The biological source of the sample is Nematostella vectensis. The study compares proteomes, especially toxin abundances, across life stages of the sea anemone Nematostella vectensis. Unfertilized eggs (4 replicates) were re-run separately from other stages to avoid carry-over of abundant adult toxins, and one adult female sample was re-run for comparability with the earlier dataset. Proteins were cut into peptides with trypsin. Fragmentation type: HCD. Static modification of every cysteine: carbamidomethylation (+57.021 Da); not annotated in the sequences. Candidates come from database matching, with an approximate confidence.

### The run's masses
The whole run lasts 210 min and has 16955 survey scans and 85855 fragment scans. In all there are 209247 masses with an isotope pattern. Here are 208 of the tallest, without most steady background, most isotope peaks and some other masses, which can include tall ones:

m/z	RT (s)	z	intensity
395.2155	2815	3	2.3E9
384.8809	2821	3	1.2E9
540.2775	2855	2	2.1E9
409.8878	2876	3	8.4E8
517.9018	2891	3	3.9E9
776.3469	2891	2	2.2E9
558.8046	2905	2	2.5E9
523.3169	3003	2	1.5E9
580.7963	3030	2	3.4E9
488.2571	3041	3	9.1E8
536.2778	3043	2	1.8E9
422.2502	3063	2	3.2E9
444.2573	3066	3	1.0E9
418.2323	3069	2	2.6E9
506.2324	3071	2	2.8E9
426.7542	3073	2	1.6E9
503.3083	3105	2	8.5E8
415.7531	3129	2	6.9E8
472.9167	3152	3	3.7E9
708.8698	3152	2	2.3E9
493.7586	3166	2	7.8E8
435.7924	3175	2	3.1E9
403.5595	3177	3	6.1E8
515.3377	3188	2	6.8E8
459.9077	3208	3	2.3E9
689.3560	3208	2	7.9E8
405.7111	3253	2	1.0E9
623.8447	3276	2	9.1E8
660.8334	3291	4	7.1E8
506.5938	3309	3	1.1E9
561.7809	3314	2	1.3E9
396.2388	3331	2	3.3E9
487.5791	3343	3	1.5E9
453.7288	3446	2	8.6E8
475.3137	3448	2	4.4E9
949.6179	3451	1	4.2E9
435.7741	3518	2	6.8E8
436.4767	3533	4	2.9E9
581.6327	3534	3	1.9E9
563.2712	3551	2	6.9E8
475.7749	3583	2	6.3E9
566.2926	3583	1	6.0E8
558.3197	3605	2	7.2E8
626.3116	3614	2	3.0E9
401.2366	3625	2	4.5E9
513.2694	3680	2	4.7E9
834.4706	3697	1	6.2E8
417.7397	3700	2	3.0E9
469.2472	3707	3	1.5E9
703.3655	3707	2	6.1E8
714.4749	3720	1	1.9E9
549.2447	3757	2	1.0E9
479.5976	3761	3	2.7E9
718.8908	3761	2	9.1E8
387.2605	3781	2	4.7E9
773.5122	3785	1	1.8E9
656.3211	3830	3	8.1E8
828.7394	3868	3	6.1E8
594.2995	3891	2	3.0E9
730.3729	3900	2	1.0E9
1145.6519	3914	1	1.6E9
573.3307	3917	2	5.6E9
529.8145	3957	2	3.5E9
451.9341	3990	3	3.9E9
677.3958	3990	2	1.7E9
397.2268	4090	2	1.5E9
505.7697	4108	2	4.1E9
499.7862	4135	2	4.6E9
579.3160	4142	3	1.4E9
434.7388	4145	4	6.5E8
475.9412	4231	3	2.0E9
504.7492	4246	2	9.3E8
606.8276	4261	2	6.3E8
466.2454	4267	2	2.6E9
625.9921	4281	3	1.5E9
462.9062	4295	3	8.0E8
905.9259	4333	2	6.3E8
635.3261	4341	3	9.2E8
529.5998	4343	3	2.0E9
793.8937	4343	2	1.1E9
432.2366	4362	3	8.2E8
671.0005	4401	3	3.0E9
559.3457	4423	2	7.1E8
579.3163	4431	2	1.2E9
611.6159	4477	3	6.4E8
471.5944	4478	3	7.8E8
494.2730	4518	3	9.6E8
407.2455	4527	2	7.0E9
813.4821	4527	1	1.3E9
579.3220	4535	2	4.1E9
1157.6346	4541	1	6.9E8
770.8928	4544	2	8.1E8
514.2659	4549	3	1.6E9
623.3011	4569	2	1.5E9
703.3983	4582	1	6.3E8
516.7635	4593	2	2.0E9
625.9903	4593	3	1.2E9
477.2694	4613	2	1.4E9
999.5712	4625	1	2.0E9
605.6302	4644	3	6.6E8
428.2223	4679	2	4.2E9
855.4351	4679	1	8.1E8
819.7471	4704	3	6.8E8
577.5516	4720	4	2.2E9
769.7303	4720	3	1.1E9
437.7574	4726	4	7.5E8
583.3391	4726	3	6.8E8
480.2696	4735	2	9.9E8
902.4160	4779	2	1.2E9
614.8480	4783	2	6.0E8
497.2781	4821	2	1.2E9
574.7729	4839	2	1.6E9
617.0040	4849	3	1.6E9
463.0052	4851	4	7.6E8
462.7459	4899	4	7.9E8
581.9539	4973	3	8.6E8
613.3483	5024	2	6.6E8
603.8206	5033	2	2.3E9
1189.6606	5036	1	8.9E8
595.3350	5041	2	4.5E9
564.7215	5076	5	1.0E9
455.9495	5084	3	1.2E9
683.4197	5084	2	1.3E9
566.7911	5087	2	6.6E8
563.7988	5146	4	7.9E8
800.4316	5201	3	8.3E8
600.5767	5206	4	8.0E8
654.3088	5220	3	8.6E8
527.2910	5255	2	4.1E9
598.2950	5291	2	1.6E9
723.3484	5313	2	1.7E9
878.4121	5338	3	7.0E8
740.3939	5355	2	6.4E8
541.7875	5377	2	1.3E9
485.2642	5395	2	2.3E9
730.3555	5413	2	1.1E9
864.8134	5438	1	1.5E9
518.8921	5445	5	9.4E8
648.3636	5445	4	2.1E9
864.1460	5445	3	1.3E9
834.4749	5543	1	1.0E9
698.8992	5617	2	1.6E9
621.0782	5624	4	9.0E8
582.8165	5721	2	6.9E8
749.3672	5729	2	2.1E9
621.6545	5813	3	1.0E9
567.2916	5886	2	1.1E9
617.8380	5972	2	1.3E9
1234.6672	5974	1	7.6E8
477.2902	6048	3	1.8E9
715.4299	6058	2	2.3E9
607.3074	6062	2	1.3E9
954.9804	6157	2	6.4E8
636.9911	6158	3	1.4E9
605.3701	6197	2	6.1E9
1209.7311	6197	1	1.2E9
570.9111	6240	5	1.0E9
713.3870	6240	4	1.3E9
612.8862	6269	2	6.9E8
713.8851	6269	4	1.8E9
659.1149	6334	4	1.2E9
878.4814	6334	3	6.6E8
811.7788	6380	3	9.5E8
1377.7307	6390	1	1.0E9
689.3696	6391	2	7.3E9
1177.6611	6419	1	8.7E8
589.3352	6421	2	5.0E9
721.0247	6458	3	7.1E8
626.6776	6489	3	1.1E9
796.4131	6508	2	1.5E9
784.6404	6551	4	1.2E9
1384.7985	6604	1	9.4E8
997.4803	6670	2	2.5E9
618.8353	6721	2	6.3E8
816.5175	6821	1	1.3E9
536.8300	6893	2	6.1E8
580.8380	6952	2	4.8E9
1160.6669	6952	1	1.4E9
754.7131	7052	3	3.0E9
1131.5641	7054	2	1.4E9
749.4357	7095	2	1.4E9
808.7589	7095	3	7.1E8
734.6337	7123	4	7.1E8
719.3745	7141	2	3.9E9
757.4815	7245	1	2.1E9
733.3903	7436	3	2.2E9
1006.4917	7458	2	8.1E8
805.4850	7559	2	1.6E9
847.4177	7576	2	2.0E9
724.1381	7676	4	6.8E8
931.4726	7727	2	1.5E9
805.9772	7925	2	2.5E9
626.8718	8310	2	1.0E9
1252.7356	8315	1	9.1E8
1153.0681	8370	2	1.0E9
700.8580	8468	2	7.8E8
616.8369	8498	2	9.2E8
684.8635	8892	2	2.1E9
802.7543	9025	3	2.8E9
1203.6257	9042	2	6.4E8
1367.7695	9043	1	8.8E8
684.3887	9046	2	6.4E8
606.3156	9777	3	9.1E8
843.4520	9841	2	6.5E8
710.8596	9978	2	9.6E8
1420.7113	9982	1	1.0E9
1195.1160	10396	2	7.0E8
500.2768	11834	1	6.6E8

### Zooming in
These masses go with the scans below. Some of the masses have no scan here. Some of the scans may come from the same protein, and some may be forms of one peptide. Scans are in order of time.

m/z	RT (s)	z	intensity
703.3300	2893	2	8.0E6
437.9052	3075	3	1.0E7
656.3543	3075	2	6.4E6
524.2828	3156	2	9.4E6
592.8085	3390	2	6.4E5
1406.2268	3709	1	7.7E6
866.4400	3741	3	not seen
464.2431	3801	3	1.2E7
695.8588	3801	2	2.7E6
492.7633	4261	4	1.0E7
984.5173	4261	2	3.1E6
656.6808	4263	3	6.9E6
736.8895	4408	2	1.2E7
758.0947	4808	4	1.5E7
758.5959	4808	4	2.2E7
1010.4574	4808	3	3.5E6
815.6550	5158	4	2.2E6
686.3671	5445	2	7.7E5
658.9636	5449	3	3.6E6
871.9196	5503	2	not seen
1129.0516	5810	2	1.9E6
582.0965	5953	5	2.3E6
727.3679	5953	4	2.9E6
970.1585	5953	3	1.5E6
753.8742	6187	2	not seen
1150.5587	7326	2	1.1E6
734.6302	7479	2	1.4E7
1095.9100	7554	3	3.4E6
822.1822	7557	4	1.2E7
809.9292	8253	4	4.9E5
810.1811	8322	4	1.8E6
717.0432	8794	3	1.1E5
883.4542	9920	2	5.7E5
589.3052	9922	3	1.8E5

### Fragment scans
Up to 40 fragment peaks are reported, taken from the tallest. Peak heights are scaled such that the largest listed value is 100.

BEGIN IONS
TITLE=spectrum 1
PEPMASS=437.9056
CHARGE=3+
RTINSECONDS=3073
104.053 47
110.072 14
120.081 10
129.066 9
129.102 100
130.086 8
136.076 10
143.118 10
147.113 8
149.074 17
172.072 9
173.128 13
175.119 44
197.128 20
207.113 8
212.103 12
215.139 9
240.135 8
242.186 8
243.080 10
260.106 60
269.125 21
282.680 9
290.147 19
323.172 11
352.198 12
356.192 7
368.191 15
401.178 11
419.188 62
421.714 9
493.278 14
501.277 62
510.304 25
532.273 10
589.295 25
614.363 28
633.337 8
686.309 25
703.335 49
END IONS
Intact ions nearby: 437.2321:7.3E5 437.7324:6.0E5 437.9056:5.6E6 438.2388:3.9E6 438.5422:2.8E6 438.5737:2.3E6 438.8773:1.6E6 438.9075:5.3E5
Assigned peaks:
175.119	y1
290.147	y2
419.188	y3
532.273	y4
589.295	y5
703.335	y6
242.186	b2
510.304	b5
401.178	y3-H2O
686.309	y6-NH3
493.278	b5-NH3
269.125	internal PNG
368.191	internal PNGV
Call: KIPNGVNGIEDR, firm, 99%

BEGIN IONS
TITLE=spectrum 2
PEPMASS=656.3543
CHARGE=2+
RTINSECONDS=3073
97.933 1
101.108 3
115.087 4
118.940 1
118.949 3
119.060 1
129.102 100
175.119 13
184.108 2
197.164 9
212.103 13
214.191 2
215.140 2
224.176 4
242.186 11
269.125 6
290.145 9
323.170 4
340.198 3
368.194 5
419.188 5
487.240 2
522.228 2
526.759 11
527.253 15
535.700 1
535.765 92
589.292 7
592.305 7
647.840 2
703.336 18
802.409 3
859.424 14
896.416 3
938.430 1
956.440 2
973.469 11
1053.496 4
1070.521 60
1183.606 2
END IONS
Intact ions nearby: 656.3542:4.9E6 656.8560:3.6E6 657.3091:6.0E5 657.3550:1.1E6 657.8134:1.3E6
The same neutral mass as scan 1, in a different charge state and at about the same time. Shared peaks include that scan's b2, y1, y2, y3, y5 and y6.
Assigned peaks:
175.119	y1
290.145	y2
419.188	y3
589.292	y5
703.336	y6
802.409	y7
859.424	y8
973.469	y9
487.240	y9(2+)
1070.521	y10
535.765	y10(2+)
1183.606	y11
592.305	y11(2+)
242.186	b2
956.440	y9-NH3
1053.496	y10-NH3
526.759	y10-H2O(2+)
527.253	y10-NH3(2+)
224.176	b2-H2O
101.108	a1
214.191	a2
647.840	parent-NH3(2+)
184.108	internal PN-CO
212.103	internal PN
269.125	internal PNG
368.194	internal PNGV
Call: KIPNGVNGIEDR, firm, 99%

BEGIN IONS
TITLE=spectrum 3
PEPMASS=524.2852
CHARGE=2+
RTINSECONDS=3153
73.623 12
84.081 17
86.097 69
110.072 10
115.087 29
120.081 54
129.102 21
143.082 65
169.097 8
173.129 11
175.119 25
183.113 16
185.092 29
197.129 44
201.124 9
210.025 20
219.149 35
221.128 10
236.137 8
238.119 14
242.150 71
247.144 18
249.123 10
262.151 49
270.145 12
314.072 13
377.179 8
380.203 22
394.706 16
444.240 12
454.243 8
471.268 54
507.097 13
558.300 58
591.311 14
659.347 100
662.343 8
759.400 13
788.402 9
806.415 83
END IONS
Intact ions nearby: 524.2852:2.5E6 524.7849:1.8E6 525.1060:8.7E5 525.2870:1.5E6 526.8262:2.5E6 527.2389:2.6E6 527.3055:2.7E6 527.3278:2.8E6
Assigned peaks:
175.119	y1
471.268	y4
558.300	y5
659.347	y6
806.415	y7
143.082	b2
242.150	b3
454.243	y4-NH3
788.402	y7-H2O
394.706	y7-H2O(2+)
444.240	y8-H2O(2+)
115.087	a2
169.097	internal PA
185.092	internal SP
219.149	internal VF-CO
221.128	internal FT-CO
247.144	internal VF
249.123	internal FT
120.081	immonium F
Call: AAVFTSPAQR, firm, 99%

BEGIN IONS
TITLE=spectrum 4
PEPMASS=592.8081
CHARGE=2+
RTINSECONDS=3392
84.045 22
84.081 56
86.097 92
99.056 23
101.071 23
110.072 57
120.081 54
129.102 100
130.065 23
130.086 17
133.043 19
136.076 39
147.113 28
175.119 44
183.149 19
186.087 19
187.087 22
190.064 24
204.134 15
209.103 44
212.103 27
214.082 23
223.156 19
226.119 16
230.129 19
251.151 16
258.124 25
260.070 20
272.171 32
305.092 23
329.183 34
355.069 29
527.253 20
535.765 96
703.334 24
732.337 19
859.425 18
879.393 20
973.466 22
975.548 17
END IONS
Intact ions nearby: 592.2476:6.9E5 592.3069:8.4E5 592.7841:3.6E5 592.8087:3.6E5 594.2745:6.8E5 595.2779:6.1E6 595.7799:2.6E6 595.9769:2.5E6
Assigned peaks:
175.119	y1
703.334	y6
859.425	y8
973.466	y9
535.765	y10(2+)
527.253	y10-NH3(2+)
183.149	a2
84.045	immonium E-H2O
86.097	immonium L/I
Call: IPNGVNGIEDR via the M+1 peak, firm, 99%

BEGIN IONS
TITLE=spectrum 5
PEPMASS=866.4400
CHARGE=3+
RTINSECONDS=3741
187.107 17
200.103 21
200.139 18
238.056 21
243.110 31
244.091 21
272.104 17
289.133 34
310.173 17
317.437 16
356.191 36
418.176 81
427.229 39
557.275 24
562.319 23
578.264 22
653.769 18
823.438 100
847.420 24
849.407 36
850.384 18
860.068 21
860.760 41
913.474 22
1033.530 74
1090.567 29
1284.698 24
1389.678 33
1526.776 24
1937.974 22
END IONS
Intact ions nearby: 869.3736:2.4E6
Assigned peaks:
562.319	y5
1389.678	y13
1937.974	y18
1033.530	y20(2+)
289.133	b2
418.176	b3
272.104	b2-NH3
Call: CKEIGAIAQVHAENGDLIDESAKK via the M+1 peak, good, 90%

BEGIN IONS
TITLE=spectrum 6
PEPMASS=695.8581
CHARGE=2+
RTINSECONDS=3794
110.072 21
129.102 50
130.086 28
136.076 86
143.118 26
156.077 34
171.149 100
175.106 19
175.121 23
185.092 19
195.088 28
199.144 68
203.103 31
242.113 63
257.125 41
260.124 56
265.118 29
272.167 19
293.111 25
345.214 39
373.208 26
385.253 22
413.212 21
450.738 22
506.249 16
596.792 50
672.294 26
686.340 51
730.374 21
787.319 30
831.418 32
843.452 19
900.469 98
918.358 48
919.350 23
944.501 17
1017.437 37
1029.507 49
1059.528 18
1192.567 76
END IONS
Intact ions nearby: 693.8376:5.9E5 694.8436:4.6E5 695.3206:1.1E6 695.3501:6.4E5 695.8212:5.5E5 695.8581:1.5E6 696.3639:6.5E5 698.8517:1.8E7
Assigned peaks:
175.121	y1
843.452	y7
900.469	y8
450.738	y8(2+)
1029.507	y9
1192.567	y10
596.792	y10(2+)
199.144	b2
506.249	y9-H2O(2+)
171.149	a2
265.118	internal YE-CO
293.111	internal YE
110.072	immonium H
136.076	immonium Y
Call: VVYEGGEFHVVR, good, 90%

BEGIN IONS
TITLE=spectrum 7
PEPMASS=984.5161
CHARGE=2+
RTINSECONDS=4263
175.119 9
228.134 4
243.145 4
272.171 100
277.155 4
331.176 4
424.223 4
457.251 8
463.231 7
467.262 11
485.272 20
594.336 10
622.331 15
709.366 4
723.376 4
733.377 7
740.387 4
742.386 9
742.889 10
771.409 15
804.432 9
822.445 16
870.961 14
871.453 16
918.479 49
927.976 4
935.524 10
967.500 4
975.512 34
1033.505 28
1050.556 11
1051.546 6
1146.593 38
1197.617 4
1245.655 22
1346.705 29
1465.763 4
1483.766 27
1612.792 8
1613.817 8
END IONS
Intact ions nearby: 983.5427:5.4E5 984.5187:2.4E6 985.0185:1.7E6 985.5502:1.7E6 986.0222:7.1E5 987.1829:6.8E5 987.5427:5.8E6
Assigned peaks:
175.119	y1
457.251	y5
771.409	y9
918.479	y10
1033.505	y11
1146.593	y12
1245.655	y13
1346.705	y14
1483.766	y15
742.386	y15(2+)
1612.792	y16
870.961	y17(2+)
927.976	y18(2+)
228.134	b2
485.272	b4
622.331	b5
723.376	b6
822.445	b7
935.524	b8
1050.556	b9
1197.617	b10
1465.763	y15-H2O
733.377	y15-H2O(2+)
467.262	b4-H2O
804.432	b7-H2O
594.336	a5
975.512	parent-H2O(2+)
243.145	internal NK
742.889	y15(2+) isotope
Call: INKEHTVLDFGSGLGGPAR, firm, 99%

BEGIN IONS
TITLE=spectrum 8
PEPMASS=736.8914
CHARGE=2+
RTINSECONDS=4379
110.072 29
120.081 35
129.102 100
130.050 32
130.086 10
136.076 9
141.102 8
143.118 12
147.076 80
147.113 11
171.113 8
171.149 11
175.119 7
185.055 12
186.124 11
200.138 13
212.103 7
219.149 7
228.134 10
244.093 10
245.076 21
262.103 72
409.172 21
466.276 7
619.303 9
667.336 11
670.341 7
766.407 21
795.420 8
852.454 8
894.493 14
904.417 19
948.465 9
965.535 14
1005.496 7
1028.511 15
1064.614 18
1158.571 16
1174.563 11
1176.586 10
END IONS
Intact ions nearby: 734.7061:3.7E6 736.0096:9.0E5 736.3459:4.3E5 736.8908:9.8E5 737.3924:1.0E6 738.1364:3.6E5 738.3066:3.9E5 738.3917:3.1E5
Assigned peaks:
147.076	y1
262.103	y2
409.172	y3
1174.563	y12
171.113	b2
852.454	b10
965.535	b11
1064.614	b12
130.050	y1-NH3
244.093	y2-H2O
245.076	y2-NH3
143.118	a2
200.138	internal AK
212.103	internal PGG
120.081	immonium F
Call: VAKPPGGASSIVFDQ, firm, 99%

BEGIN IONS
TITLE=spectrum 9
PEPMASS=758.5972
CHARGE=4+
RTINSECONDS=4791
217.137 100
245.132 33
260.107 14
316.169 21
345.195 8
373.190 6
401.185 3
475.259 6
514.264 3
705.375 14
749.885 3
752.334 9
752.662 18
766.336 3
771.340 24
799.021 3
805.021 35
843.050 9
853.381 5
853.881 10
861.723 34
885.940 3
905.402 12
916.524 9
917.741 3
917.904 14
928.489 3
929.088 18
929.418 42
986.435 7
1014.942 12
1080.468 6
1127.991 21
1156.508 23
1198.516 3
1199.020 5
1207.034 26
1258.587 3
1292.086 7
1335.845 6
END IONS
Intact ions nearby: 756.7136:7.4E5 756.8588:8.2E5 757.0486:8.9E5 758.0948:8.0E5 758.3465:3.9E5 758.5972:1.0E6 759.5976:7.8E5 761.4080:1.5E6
Assigned peaks:
475.259	y4
1258.587	y11
853.381	y14(2+)
917.904	y15(2+)
986.435	y16(2+)
1014.942	y17(2+)
1127.991	y19(2+)
752.334	y19(3+)
1156.508	y20(2+)
771.340	y20(3+)
1207.034	y21(2+)
805.021	y21(3+)
1292.086	y23(2+)
861.723	y23(3+)
905.402	y24(3+)
929.088	y25(3+)
245.132	b2
316.169	b3
1198.516	y21-NH3(2+)
217.137	a2
260.107	internal AMG
373.190	internal IAMG
752.662	y19(3+) isotope
853.881	y14(2+) isotope
929.418	y25(3+) isotope
1199.020	y21-NH3(2+) isotope
Call: MIAMGITGPEGHEMCRPEEVEAEATQR via the M+2 peak, good, 90%

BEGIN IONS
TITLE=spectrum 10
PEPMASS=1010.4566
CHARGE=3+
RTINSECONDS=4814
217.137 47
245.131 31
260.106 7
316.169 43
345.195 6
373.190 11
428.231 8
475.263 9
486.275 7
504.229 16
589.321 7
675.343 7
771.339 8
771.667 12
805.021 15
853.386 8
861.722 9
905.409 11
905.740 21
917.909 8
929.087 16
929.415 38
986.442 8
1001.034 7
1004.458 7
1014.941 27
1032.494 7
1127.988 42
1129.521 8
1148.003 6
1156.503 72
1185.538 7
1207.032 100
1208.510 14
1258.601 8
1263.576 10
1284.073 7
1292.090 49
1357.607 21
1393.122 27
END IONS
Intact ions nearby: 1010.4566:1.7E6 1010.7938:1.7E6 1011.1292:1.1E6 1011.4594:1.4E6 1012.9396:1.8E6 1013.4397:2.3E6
Assigned peaks:
475.263	y4
675.343	y6
1032.494	y9
1258.601	y11
853.386	y14(2+)
917.909	y15(2+)
986.442	y16(2+)
1014.941	y17(2+)
1127.988	y19(2+)
1156.503	y20(2+)
1207.032	y21(2+)
1263.576	y22(2+)
1292.090	y23(2+)
1357.607	y24(2+)
905.409	y24(3+)
1393.122	y25(2+)
929.087	y25(3+)
245.131	b2
316.169	b3
504.229	b5
1148.003	y20-NH3(2+)
217.137	a2
1004.458	parent-H2O(3+)
260.106	internal AMG
373.190	internal IAMG
905.740	y24(3+) isotope
929.415	y25(3+) isotope
Call: MIAMGITGPEGHEMCRPEEVEAEATQR, firm, 99%

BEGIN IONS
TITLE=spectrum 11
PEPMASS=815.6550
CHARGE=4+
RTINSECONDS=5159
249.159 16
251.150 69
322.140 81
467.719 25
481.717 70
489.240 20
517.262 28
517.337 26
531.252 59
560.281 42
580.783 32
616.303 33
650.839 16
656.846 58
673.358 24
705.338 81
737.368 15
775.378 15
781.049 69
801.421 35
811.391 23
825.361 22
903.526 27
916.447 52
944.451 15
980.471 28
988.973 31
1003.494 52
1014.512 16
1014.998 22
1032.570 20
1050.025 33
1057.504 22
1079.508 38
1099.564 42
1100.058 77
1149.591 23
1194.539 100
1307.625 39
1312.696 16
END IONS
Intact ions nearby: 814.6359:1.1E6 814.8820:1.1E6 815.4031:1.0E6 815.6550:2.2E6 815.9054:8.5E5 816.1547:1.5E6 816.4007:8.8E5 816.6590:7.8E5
Assigned peaks:
249.159	y6(3+)
903.526	y8
1032.570	y9
650.839	y11(2+)
1014.512	y17(2+)
1050.025	y18(2+)
1099.564	y19(2+)
1003.494	y27(3+)
251.150	b2
825.361	b8
481.717	b9(2+)
531.252	b10(2+)
580.783	b11(2+)
616.303	b12(2+)
737.368	b14(2+)
1100.058	y19(2+) isotope
Call: HLAANTGCHVVALELQEDMHESAIDLTKR via the M+1 peak, good, 85%

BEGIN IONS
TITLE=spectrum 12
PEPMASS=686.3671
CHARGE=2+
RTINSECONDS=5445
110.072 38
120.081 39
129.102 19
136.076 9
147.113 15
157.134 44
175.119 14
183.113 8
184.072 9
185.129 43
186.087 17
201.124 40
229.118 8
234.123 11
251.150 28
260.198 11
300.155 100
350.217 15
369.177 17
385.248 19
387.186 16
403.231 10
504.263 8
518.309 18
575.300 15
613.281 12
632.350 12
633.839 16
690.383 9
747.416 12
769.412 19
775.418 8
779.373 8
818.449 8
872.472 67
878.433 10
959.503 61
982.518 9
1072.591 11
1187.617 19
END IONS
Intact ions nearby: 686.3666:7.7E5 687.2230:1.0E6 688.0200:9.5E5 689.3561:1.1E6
Assigned peaks:
147.113	y1
260.198	y2
504.263	y4
575.300	y5
775.418	y7
872.472	y8
959.503	y9
1072.591	y10
1187.617	y11
185.129	b2
300.155	b3
129.102	y1-H2O
157.134	a2
183.113	internal IS-H2O
201.124	internal IS
229.118	internal DI
387.186	internal ADIS
613.281	internal PSIAED
Call: LADISPSIAEDLK, good, 90%

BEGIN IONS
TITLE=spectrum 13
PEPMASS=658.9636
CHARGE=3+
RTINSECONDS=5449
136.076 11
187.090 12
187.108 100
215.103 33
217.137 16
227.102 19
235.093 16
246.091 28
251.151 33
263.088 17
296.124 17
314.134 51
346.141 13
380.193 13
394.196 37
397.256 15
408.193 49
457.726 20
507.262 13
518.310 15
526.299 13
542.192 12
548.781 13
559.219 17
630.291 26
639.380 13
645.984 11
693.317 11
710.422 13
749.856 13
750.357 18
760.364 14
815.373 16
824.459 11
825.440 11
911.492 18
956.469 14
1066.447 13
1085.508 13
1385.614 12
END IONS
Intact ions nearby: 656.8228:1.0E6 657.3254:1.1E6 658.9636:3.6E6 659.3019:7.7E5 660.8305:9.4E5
Assigned peaks:
825.440	y6
956.469	y7
1085.508	y8
1385.614	y11
693.317	y11(2+)
749.856	y12(2+)
815.373	y13(2+)
215.103	b2
346.141	b3
187.108	a2
136.076	immonium Y
750.357	y12(2+) isotope
Call: DVMMINDAEMINCYKK, good, 90%

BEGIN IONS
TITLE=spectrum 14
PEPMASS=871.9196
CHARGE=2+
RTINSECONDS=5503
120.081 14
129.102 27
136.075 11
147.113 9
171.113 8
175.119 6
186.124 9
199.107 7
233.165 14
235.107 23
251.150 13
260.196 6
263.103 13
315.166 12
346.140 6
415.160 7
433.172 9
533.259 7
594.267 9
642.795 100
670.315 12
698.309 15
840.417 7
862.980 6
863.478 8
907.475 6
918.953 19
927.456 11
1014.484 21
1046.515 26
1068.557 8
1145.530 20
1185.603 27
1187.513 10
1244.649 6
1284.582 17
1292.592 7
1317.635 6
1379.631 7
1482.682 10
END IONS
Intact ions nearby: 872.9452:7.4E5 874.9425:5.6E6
Assigned peaks:
175.119	y1
594.267	y9(2+)
1284.582	y10
642.795	y10(2+)
1482.682	y12
233.165	a2
120.081	immonium F
136.075	immonium Y
Call: FIPTPPFSHYMYSR, good, 90%

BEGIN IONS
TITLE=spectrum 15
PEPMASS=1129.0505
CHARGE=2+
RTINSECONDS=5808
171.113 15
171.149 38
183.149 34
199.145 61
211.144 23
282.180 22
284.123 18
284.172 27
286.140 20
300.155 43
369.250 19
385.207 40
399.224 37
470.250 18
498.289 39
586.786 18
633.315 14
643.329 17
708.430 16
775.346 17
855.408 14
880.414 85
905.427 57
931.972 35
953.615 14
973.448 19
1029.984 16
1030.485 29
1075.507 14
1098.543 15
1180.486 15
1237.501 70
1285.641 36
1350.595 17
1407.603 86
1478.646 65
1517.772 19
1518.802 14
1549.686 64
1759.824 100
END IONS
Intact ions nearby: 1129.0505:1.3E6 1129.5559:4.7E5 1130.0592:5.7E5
Assigned peaks:
284.172	y2
470.250	y3
633.315	y4
905.427	y7
1180.486	y9
1237.501	y10
1350.595	y11
1407.603	y12
1478.646	y13
1549.686	y14
775.346	y14(2+)
1759.824	y16
880.414	y16(2+)
973.448	y18(2+)
1029.984	y19(2+)
199.145	b2
369.250	b4
498.289	b5
708.430	b7
171.149	a2
171.113	internal IG
183.149	internal PI-CO
211.144	internal PI
282.180	internal PIA
284.123	internal GEP
300.155	internal IGE
399.224	internal VIGE
1030.485	y19(2+) isotope
Call: VVIGEPIAAGLGCDGTNYWHK, good, 90%

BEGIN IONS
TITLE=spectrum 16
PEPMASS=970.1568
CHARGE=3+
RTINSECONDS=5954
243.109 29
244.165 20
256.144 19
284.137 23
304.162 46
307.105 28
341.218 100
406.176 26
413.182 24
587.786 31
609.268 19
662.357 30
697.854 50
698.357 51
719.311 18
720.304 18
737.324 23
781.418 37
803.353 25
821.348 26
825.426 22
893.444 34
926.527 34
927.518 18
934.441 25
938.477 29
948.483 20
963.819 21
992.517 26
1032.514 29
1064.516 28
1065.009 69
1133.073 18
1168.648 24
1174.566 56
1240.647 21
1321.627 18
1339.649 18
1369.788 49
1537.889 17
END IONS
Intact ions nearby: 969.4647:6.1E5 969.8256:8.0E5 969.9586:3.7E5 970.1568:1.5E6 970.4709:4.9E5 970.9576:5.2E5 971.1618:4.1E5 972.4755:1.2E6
Assigned peaks:
244.165	y2
341.218	y3
662.357	y6
825.426	y7
1174.566	y10
587.786	y10(2+)
1321.627	y11
1133.073	y20(2+)
1032.514	b9
963.819	parent-NH3(3+)
413.182	internal PWE
Call: KTPWEGGLYPITLEFPHDYPHSPPK via the M+2 peak, good, 90%

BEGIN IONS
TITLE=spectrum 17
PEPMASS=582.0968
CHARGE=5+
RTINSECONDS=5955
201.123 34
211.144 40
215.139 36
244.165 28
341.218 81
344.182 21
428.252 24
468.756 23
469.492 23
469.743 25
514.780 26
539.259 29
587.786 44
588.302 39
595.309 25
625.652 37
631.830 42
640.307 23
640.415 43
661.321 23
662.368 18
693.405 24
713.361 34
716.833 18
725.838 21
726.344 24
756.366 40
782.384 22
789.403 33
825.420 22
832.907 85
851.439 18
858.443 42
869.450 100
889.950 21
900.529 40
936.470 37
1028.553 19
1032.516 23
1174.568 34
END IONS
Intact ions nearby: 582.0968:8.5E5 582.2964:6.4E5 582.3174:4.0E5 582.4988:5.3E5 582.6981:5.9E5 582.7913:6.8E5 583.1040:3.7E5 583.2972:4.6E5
Assigned peaks:
244.165	y2
341.218	y3
428.252	y4
662.368	y6
825.420	y7
539.259	y9(2+)
1174.568	y10
587.786	y10(2+)
661.321	y11(2+)
725.838	y12(2+)
782.384	y13(2+)
832.907	y14(2+)
625.652	y16(3+)
756.366	b7
869.450	b8
1032.516	b9
716.833	y12-H2O(2+)
851.439	b8-H2O
858.443	b15-NH3(2+)
211.144	internal PI
215.139	internal IT
344.182	internal TLE
640.307	internal PWEGGL
726.344	y12(2+) isotope
Call: KTPWEGGLYPITLEFPHDYPHSPPK, firm, 99%

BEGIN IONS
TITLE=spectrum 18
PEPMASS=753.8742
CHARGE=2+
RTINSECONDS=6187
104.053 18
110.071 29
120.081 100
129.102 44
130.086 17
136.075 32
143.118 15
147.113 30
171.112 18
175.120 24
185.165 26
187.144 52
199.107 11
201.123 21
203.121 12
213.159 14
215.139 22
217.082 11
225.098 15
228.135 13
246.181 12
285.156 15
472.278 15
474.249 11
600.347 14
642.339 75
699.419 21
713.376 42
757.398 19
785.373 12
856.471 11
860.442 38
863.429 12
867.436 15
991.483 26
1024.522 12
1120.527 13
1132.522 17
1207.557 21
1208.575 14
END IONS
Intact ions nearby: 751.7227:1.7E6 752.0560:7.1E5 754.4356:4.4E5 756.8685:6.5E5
Assigned peaks:
175.120	y1
474.249	y4
642.339	y6
713.376	y7
860.442	y8
991.483	y9
1120.527	y10
1207.557	y11
201.123	b2
217.082	internal SE
104.053	immonium M
120.081	immonium F
Call: LSVSEMFAPAPAMR, firm, 99%

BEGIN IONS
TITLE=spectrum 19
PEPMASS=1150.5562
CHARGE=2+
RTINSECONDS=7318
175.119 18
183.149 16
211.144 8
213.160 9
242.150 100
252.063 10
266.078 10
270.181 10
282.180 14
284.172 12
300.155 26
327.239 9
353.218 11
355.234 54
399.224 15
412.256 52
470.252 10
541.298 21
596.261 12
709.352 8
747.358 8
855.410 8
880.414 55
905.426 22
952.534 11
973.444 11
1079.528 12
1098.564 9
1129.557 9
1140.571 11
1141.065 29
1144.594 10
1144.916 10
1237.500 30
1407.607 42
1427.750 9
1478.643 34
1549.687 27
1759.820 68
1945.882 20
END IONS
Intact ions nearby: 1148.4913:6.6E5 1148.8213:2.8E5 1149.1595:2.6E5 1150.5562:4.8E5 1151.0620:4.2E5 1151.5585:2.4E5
Against scan 15, the neutral mass is about 43.01 Da heavier. The peaks in common include that scan's y7, y10, y12, y13, y14, y16, y16(2+) and y18(2+). Moved by the same mass: scan 15's b2 to 242.150, b4 to 412.256, b5 to 541.298.
Assigned peaks:
284.172	y2
470.252	y3
747.358	y5
905.426	y7
1237.500	y10
1407.607	y12
1478.643	y13
1549.687	y14
1759.820	y16
880.414	y16(2+)
1945.882	y18
973.444	y18(2+)
1079.528	y20(2+)
242.150	b2
355.234	b3
412.256	b4
541.298	b5
327.239	a3
183.149	internal PI-CO
211.144	internal PI
213.160	internal VI
270.181	internal VIG
282.180	internal PIA
300.155	internal IGE
353.218	internal PIAA
399.224	internal VIGE
Call: [Carbamyl]-VVIGEPIAAGLGCDGTNYWHK, good, 90%

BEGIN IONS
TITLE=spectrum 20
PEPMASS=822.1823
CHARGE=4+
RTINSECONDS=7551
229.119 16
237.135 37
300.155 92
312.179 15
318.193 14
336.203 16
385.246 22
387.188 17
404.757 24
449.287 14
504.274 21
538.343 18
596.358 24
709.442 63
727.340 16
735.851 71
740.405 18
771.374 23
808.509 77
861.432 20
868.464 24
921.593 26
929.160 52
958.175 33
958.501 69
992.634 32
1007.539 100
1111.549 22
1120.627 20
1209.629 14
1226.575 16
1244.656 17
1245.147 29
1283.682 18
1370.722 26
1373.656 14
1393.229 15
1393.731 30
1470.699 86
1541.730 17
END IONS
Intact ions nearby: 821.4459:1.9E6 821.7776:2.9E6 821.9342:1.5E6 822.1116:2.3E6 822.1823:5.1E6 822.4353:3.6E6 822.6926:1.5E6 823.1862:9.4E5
Assigned peaks:
1007.539	y8
504.274	y8(2+)
1120.627	y9
1283.682	y10
1370.722	y11
1244.656	y21(2+)
1393.229	y24(2+)
929.160	y24(3+)
958.175	y25(3+)
300.155	b3
868.464	b9
387.188	internal KEE
958.501	y25(3+) isotope
1245.147	y21(2+) isotope
1393.731	y24(2+) isotope
Call: LADISPSIAEDLKEAVYVSYLPTKEEYIK via the M+1 peak, good, 90%

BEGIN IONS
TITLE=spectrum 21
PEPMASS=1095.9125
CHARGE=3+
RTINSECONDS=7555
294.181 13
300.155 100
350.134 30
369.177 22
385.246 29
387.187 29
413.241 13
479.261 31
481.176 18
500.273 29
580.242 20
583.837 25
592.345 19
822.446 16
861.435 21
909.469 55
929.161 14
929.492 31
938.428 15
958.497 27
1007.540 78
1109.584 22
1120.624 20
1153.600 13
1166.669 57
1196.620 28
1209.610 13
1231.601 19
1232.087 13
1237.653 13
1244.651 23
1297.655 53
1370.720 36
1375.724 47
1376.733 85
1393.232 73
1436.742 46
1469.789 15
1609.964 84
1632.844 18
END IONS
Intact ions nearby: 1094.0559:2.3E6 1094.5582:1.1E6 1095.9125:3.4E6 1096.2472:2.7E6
Assigned peaks:
1007.540	y8
1120.624	y9
1370.720	y11
1469.789	y12
1632.844	y13
1244.651	y21(2+)
1393.232	y24(2+)
1436.742	y25(2+)
300.155	b3
413.241	b4
500.273	b5
385.246	a4
369.177	internal KEE-H2O
387.187	internal KEE
Call: LADISPSIAEDLKEAVYVSYLPTKEEYIK via the M+1 peak, good, 90%

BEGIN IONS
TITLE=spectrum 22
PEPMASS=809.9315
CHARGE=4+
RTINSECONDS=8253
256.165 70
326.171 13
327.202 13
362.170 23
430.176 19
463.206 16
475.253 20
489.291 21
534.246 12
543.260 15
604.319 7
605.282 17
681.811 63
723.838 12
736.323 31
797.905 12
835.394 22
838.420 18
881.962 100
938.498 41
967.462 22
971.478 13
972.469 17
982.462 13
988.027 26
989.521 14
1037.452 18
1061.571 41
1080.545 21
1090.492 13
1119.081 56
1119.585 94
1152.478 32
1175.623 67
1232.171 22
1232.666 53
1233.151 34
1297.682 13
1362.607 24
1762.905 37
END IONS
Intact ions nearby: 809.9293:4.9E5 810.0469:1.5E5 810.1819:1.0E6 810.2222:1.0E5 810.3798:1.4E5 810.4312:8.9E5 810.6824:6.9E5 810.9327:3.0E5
Assigned peaks:
489.291	y3
604.319	y4
838.420	y6
967.462	y7
1080.545	y8
797.905	y13(2+)
1762.905	y15
881.962	y15(2+)
938.498	y16(2+)
988.027	y17(2+)
1061.571	y18(2+)
1119.081	y19(2+)
1175.623	y20(2+)
1232.171	y21(2+)
1297.682	y22(2+)
256.165	b3
327.202	b4
362.170	internal DFV
475.253	internal IDFV
1119.585	y19(2+) isotope
1232.666	y21(2+) isotope
Call: AALAGGTTMIIDFVIPAKGESLLEAYDKWR, firm, 99%

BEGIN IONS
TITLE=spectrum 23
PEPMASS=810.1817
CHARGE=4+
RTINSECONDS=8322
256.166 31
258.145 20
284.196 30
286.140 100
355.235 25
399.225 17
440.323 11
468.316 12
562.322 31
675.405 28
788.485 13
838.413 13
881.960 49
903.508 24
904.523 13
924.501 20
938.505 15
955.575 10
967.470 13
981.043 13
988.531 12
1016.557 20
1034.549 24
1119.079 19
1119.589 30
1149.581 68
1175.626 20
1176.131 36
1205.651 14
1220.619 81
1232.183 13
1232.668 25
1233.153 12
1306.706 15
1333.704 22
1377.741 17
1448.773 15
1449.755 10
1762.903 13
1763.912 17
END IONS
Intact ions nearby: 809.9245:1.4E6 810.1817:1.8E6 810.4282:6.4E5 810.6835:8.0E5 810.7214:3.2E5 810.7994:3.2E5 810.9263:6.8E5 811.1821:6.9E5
Assigned peaks:
838.413	y6
967.470	y7
1762.903	y15
881.960	y15(2+)
938.505	y16(2+)
1119.079	y19(2+)
1175.626	y20(2+)
1232.183	y21(2+)
256.166	b3
1119.589	y19(2+) isotope
1176.131	y20(2+) isotope
1763.912	y15 isotope
Call: AALAGGTTMIIDFVIPAKGESLLEAYDKWR via the M+1 peak, good, 90%

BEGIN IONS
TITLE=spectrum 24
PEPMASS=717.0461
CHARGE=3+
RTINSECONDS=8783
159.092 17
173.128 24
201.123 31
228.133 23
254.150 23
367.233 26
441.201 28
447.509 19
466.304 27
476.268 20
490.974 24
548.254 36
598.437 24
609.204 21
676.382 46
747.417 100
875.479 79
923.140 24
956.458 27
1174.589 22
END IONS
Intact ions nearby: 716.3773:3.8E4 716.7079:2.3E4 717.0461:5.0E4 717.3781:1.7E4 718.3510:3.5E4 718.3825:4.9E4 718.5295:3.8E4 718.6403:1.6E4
Assigned peaks:
476.268	y4
676.382	y6
747.417	y7
875.479	y8
201.123	b2
173.128	a2
228.133	internal VQ
441.201	internal PDEV
Call: ISPDEVVAYGAAVQASILMGR via the M+2 peak, good, 90%

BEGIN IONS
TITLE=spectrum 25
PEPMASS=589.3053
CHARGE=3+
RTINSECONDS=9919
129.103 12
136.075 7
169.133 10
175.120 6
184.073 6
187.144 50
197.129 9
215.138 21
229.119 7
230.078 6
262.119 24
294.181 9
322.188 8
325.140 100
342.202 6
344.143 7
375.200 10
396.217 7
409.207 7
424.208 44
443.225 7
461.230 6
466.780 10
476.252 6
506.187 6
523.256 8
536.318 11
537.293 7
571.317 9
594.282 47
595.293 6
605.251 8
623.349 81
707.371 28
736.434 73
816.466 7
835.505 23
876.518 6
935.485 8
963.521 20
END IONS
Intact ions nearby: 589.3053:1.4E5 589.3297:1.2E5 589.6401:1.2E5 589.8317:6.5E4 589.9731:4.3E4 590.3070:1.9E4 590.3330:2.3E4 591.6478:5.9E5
Assigned peaks:
294.181	y2
409.207	y3
523.256	y4
594.282	y5
707.371	y6
935.485	y8
262.119	b2
506.187	b4
605.251	b5
129.103	y1-H2O
Call: NFDEVLLDLLANDFK, firm, 99%

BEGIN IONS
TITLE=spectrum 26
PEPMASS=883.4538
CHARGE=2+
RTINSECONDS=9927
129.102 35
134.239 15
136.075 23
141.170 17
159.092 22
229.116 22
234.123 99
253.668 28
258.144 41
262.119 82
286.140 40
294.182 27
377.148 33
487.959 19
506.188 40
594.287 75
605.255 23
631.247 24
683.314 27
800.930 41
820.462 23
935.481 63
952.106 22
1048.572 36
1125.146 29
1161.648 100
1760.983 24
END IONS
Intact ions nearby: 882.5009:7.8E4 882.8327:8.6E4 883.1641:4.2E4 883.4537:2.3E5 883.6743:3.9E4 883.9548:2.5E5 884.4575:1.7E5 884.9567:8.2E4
The same neutral mass as scan 25, in a different charge state and at about the same time. Shared peaks include scan 25's b2, b4, b5, y2, y5 and y8.
Assigned peaks:
294.182	y2
594.287	y5
820.462	y7
935.481	y8
1048.572	y9
1161.648	y10
262.119	b2
377.148	b3
506.188	b4
605.255	b5
129.102	y1-H2O
234.123	a2
229.116	internal EV
Call: NFDEVLLDLLANDFK, firm, 99%

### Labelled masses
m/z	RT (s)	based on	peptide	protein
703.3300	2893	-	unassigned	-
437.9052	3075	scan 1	KIPNGVNGIEDR	dihydropyrimidinase (A7RPQ7)
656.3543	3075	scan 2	KIPNGVNGIEDR	dihydropyrimidinase (A7RPQ7)
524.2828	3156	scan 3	AAVFTSPAQR	dihydropyrimidinase (A7RPQ7)
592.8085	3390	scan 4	IPNGVNGIEDR via the M+1 peak	dihydropyrimidinase (A7RPQ7)
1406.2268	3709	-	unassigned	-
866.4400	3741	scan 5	CKEIGAIAQVHAENGDLIDESAKK via the M+1 peak	dihydropyrimidinase (A7RPQ7)
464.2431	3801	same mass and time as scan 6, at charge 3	VVYEGGEFHVVR	dihydropyrimidinase (A7RPQ7)
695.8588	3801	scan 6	VVYEGGEFHVVR	dihydropyrimidinase (A7RPQ7)
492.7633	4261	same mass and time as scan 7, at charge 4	INKEHTVLDFGSGLGGPAR	phosphoethanolamine N-methyltransferase (A7SJF3)
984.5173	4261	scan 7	INKEHTVLDFGSGLGGPAR	phosphoethanolamine N-methyltransferase (A7SJF3)
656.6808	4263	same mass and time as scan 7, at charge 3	INKEHTVLDFGSGLGGPAR	phosphoethanolamine N-methyltransferase (A7SJF3)
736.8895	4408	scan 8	VAKPPGGASSIVFDQ	dihydropyrimidinase (A7RPQ7)
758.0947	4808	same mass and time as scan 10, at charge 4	MIAMGITGPEGHEMCRPEEVEAEATQR	dihydropyrimidinase (A7RPQ7)
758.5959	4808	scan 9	MIAMGITGPEGHEMCRPEEVEAEATQR via the M+2 peak	dihydropyrimidinase (A7RPQ7)
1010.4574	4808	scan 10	MIAMGITGPEGHEMCRPEEVEAEATQR	dihydropyrimidinase (A7RPQ7)
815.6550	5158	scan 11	HLAANTGCHVVALELQEDMHESAIDLTKR via the M+1 peak	phosphoethanolamine N-methyltransferase (A7SJF3)
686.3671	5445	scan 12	LADISPSIAEDLK	phosphoethanolamine N-methyltransferase (A7SJF3)
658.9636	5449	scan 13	DVMMINDAEMINCYKK	dihydropyrimidinase (A7RPQ7)
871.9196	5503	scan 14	FIPTPPFSHYMYSR	dihydropyrimidinase (A7RPQ7)
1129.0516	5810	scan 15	VVIGEPIAAGLGCDGTNYWHK	dihydropyrimidinase (A7RPQ7)
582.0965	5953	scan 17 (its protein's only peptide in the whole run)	KTPWEGGLYPITLEFPHDYPHSPPK	UBC core domain-containing protein (A7RLE1) (rests on one peptide)
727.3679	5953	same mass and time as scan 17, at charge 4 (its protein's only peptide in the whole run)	KTPWEGGLYPITLEFPHDYPHSPPK	UBC core domain-containing protein (A7RLE1) (rests on one peptide)
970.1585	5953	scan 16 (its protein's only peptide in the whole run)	KTPWEGGLYPITLEFPHDYPHSPPK via the M+2 peak	UBC core domain-containing protein (A7RLE1) (rests on one peptide)
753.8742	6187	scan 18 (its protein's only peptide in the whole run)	LSVSEMFAPAPAMR	Phospholysine phosphohistidine inorganic pyrophosphate phosphatase (A7SK19) (rests on one peptide)
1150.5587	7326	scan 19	[Carbamyl]-VVIGEPIAAGLGCDGTNYWHK	dihydropyrimidinase (A7RPQ7)
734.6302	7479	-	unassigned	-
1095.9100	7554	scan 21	LADISPSIAEDLKEAVYVSYLPTKEEYIK via the M+1 peak	phosphoethanolamine N-methyltransferase (A7SJF3)
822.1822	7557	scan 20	LADISPSIAEDLKEAVYVSYLPTKEEYIK via the M+1 peak	phosphoethanolamine N-methyltransferase (A7SJF3)
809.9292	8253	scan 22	AALAGGTTMIIDFVIPAKGESLLEAYDKWR	dihydropyrimidinase (A7RPQ7)
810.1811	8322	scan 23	AALAGGTTMIIDFVIPAKGESLLEAYDKWR via the M+1 peak	dihydropyrimidinase (A7RPQ7)
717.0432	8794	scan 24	ISPDEVVAYGAAVQASILMGR via the M+2 peak	Heat shock 70 kDa protein 14 (A7RF55)
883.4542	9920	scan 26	NFDEVLLDLLANDFK	Heat shock 70 kDa protein 14 (A7RF55)
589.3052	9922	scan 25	NFDEVLLDLLANDFK	Heat shock 70 kDa protein 14 (A7RF55)

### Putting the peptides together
- Scans 1, 2, 3, 4, 5, 6, 8, 9, 10, 13, 14, 15, 19, 22 and 23: 11 peptides of dihydropyrimidinase (NEMVEDRAFT_v1g161336, A7RPQ7). These scans cover residues 89-118, 166-232, 267-287, 344-355, 446-457, 462-475, 506-515 and 555-569 of its 569 residues.
- Scans 7, 11, 12, 20 and 21: 4 peptides of phosphoethanolamine N-methyltransferase (NEMVEDRAFT_v1g245654, A7SJF3). These scans cover residues 64-111 and 174-202 of its 278 residues.
- Scans 24, 25 and 26: 2 peptides of Heat shock 70 kDa protein 14 (NEMVEDRAFT_v1g79267, A7RF55). These scans cover residues 227-241 and 358-378 of its 391 residues.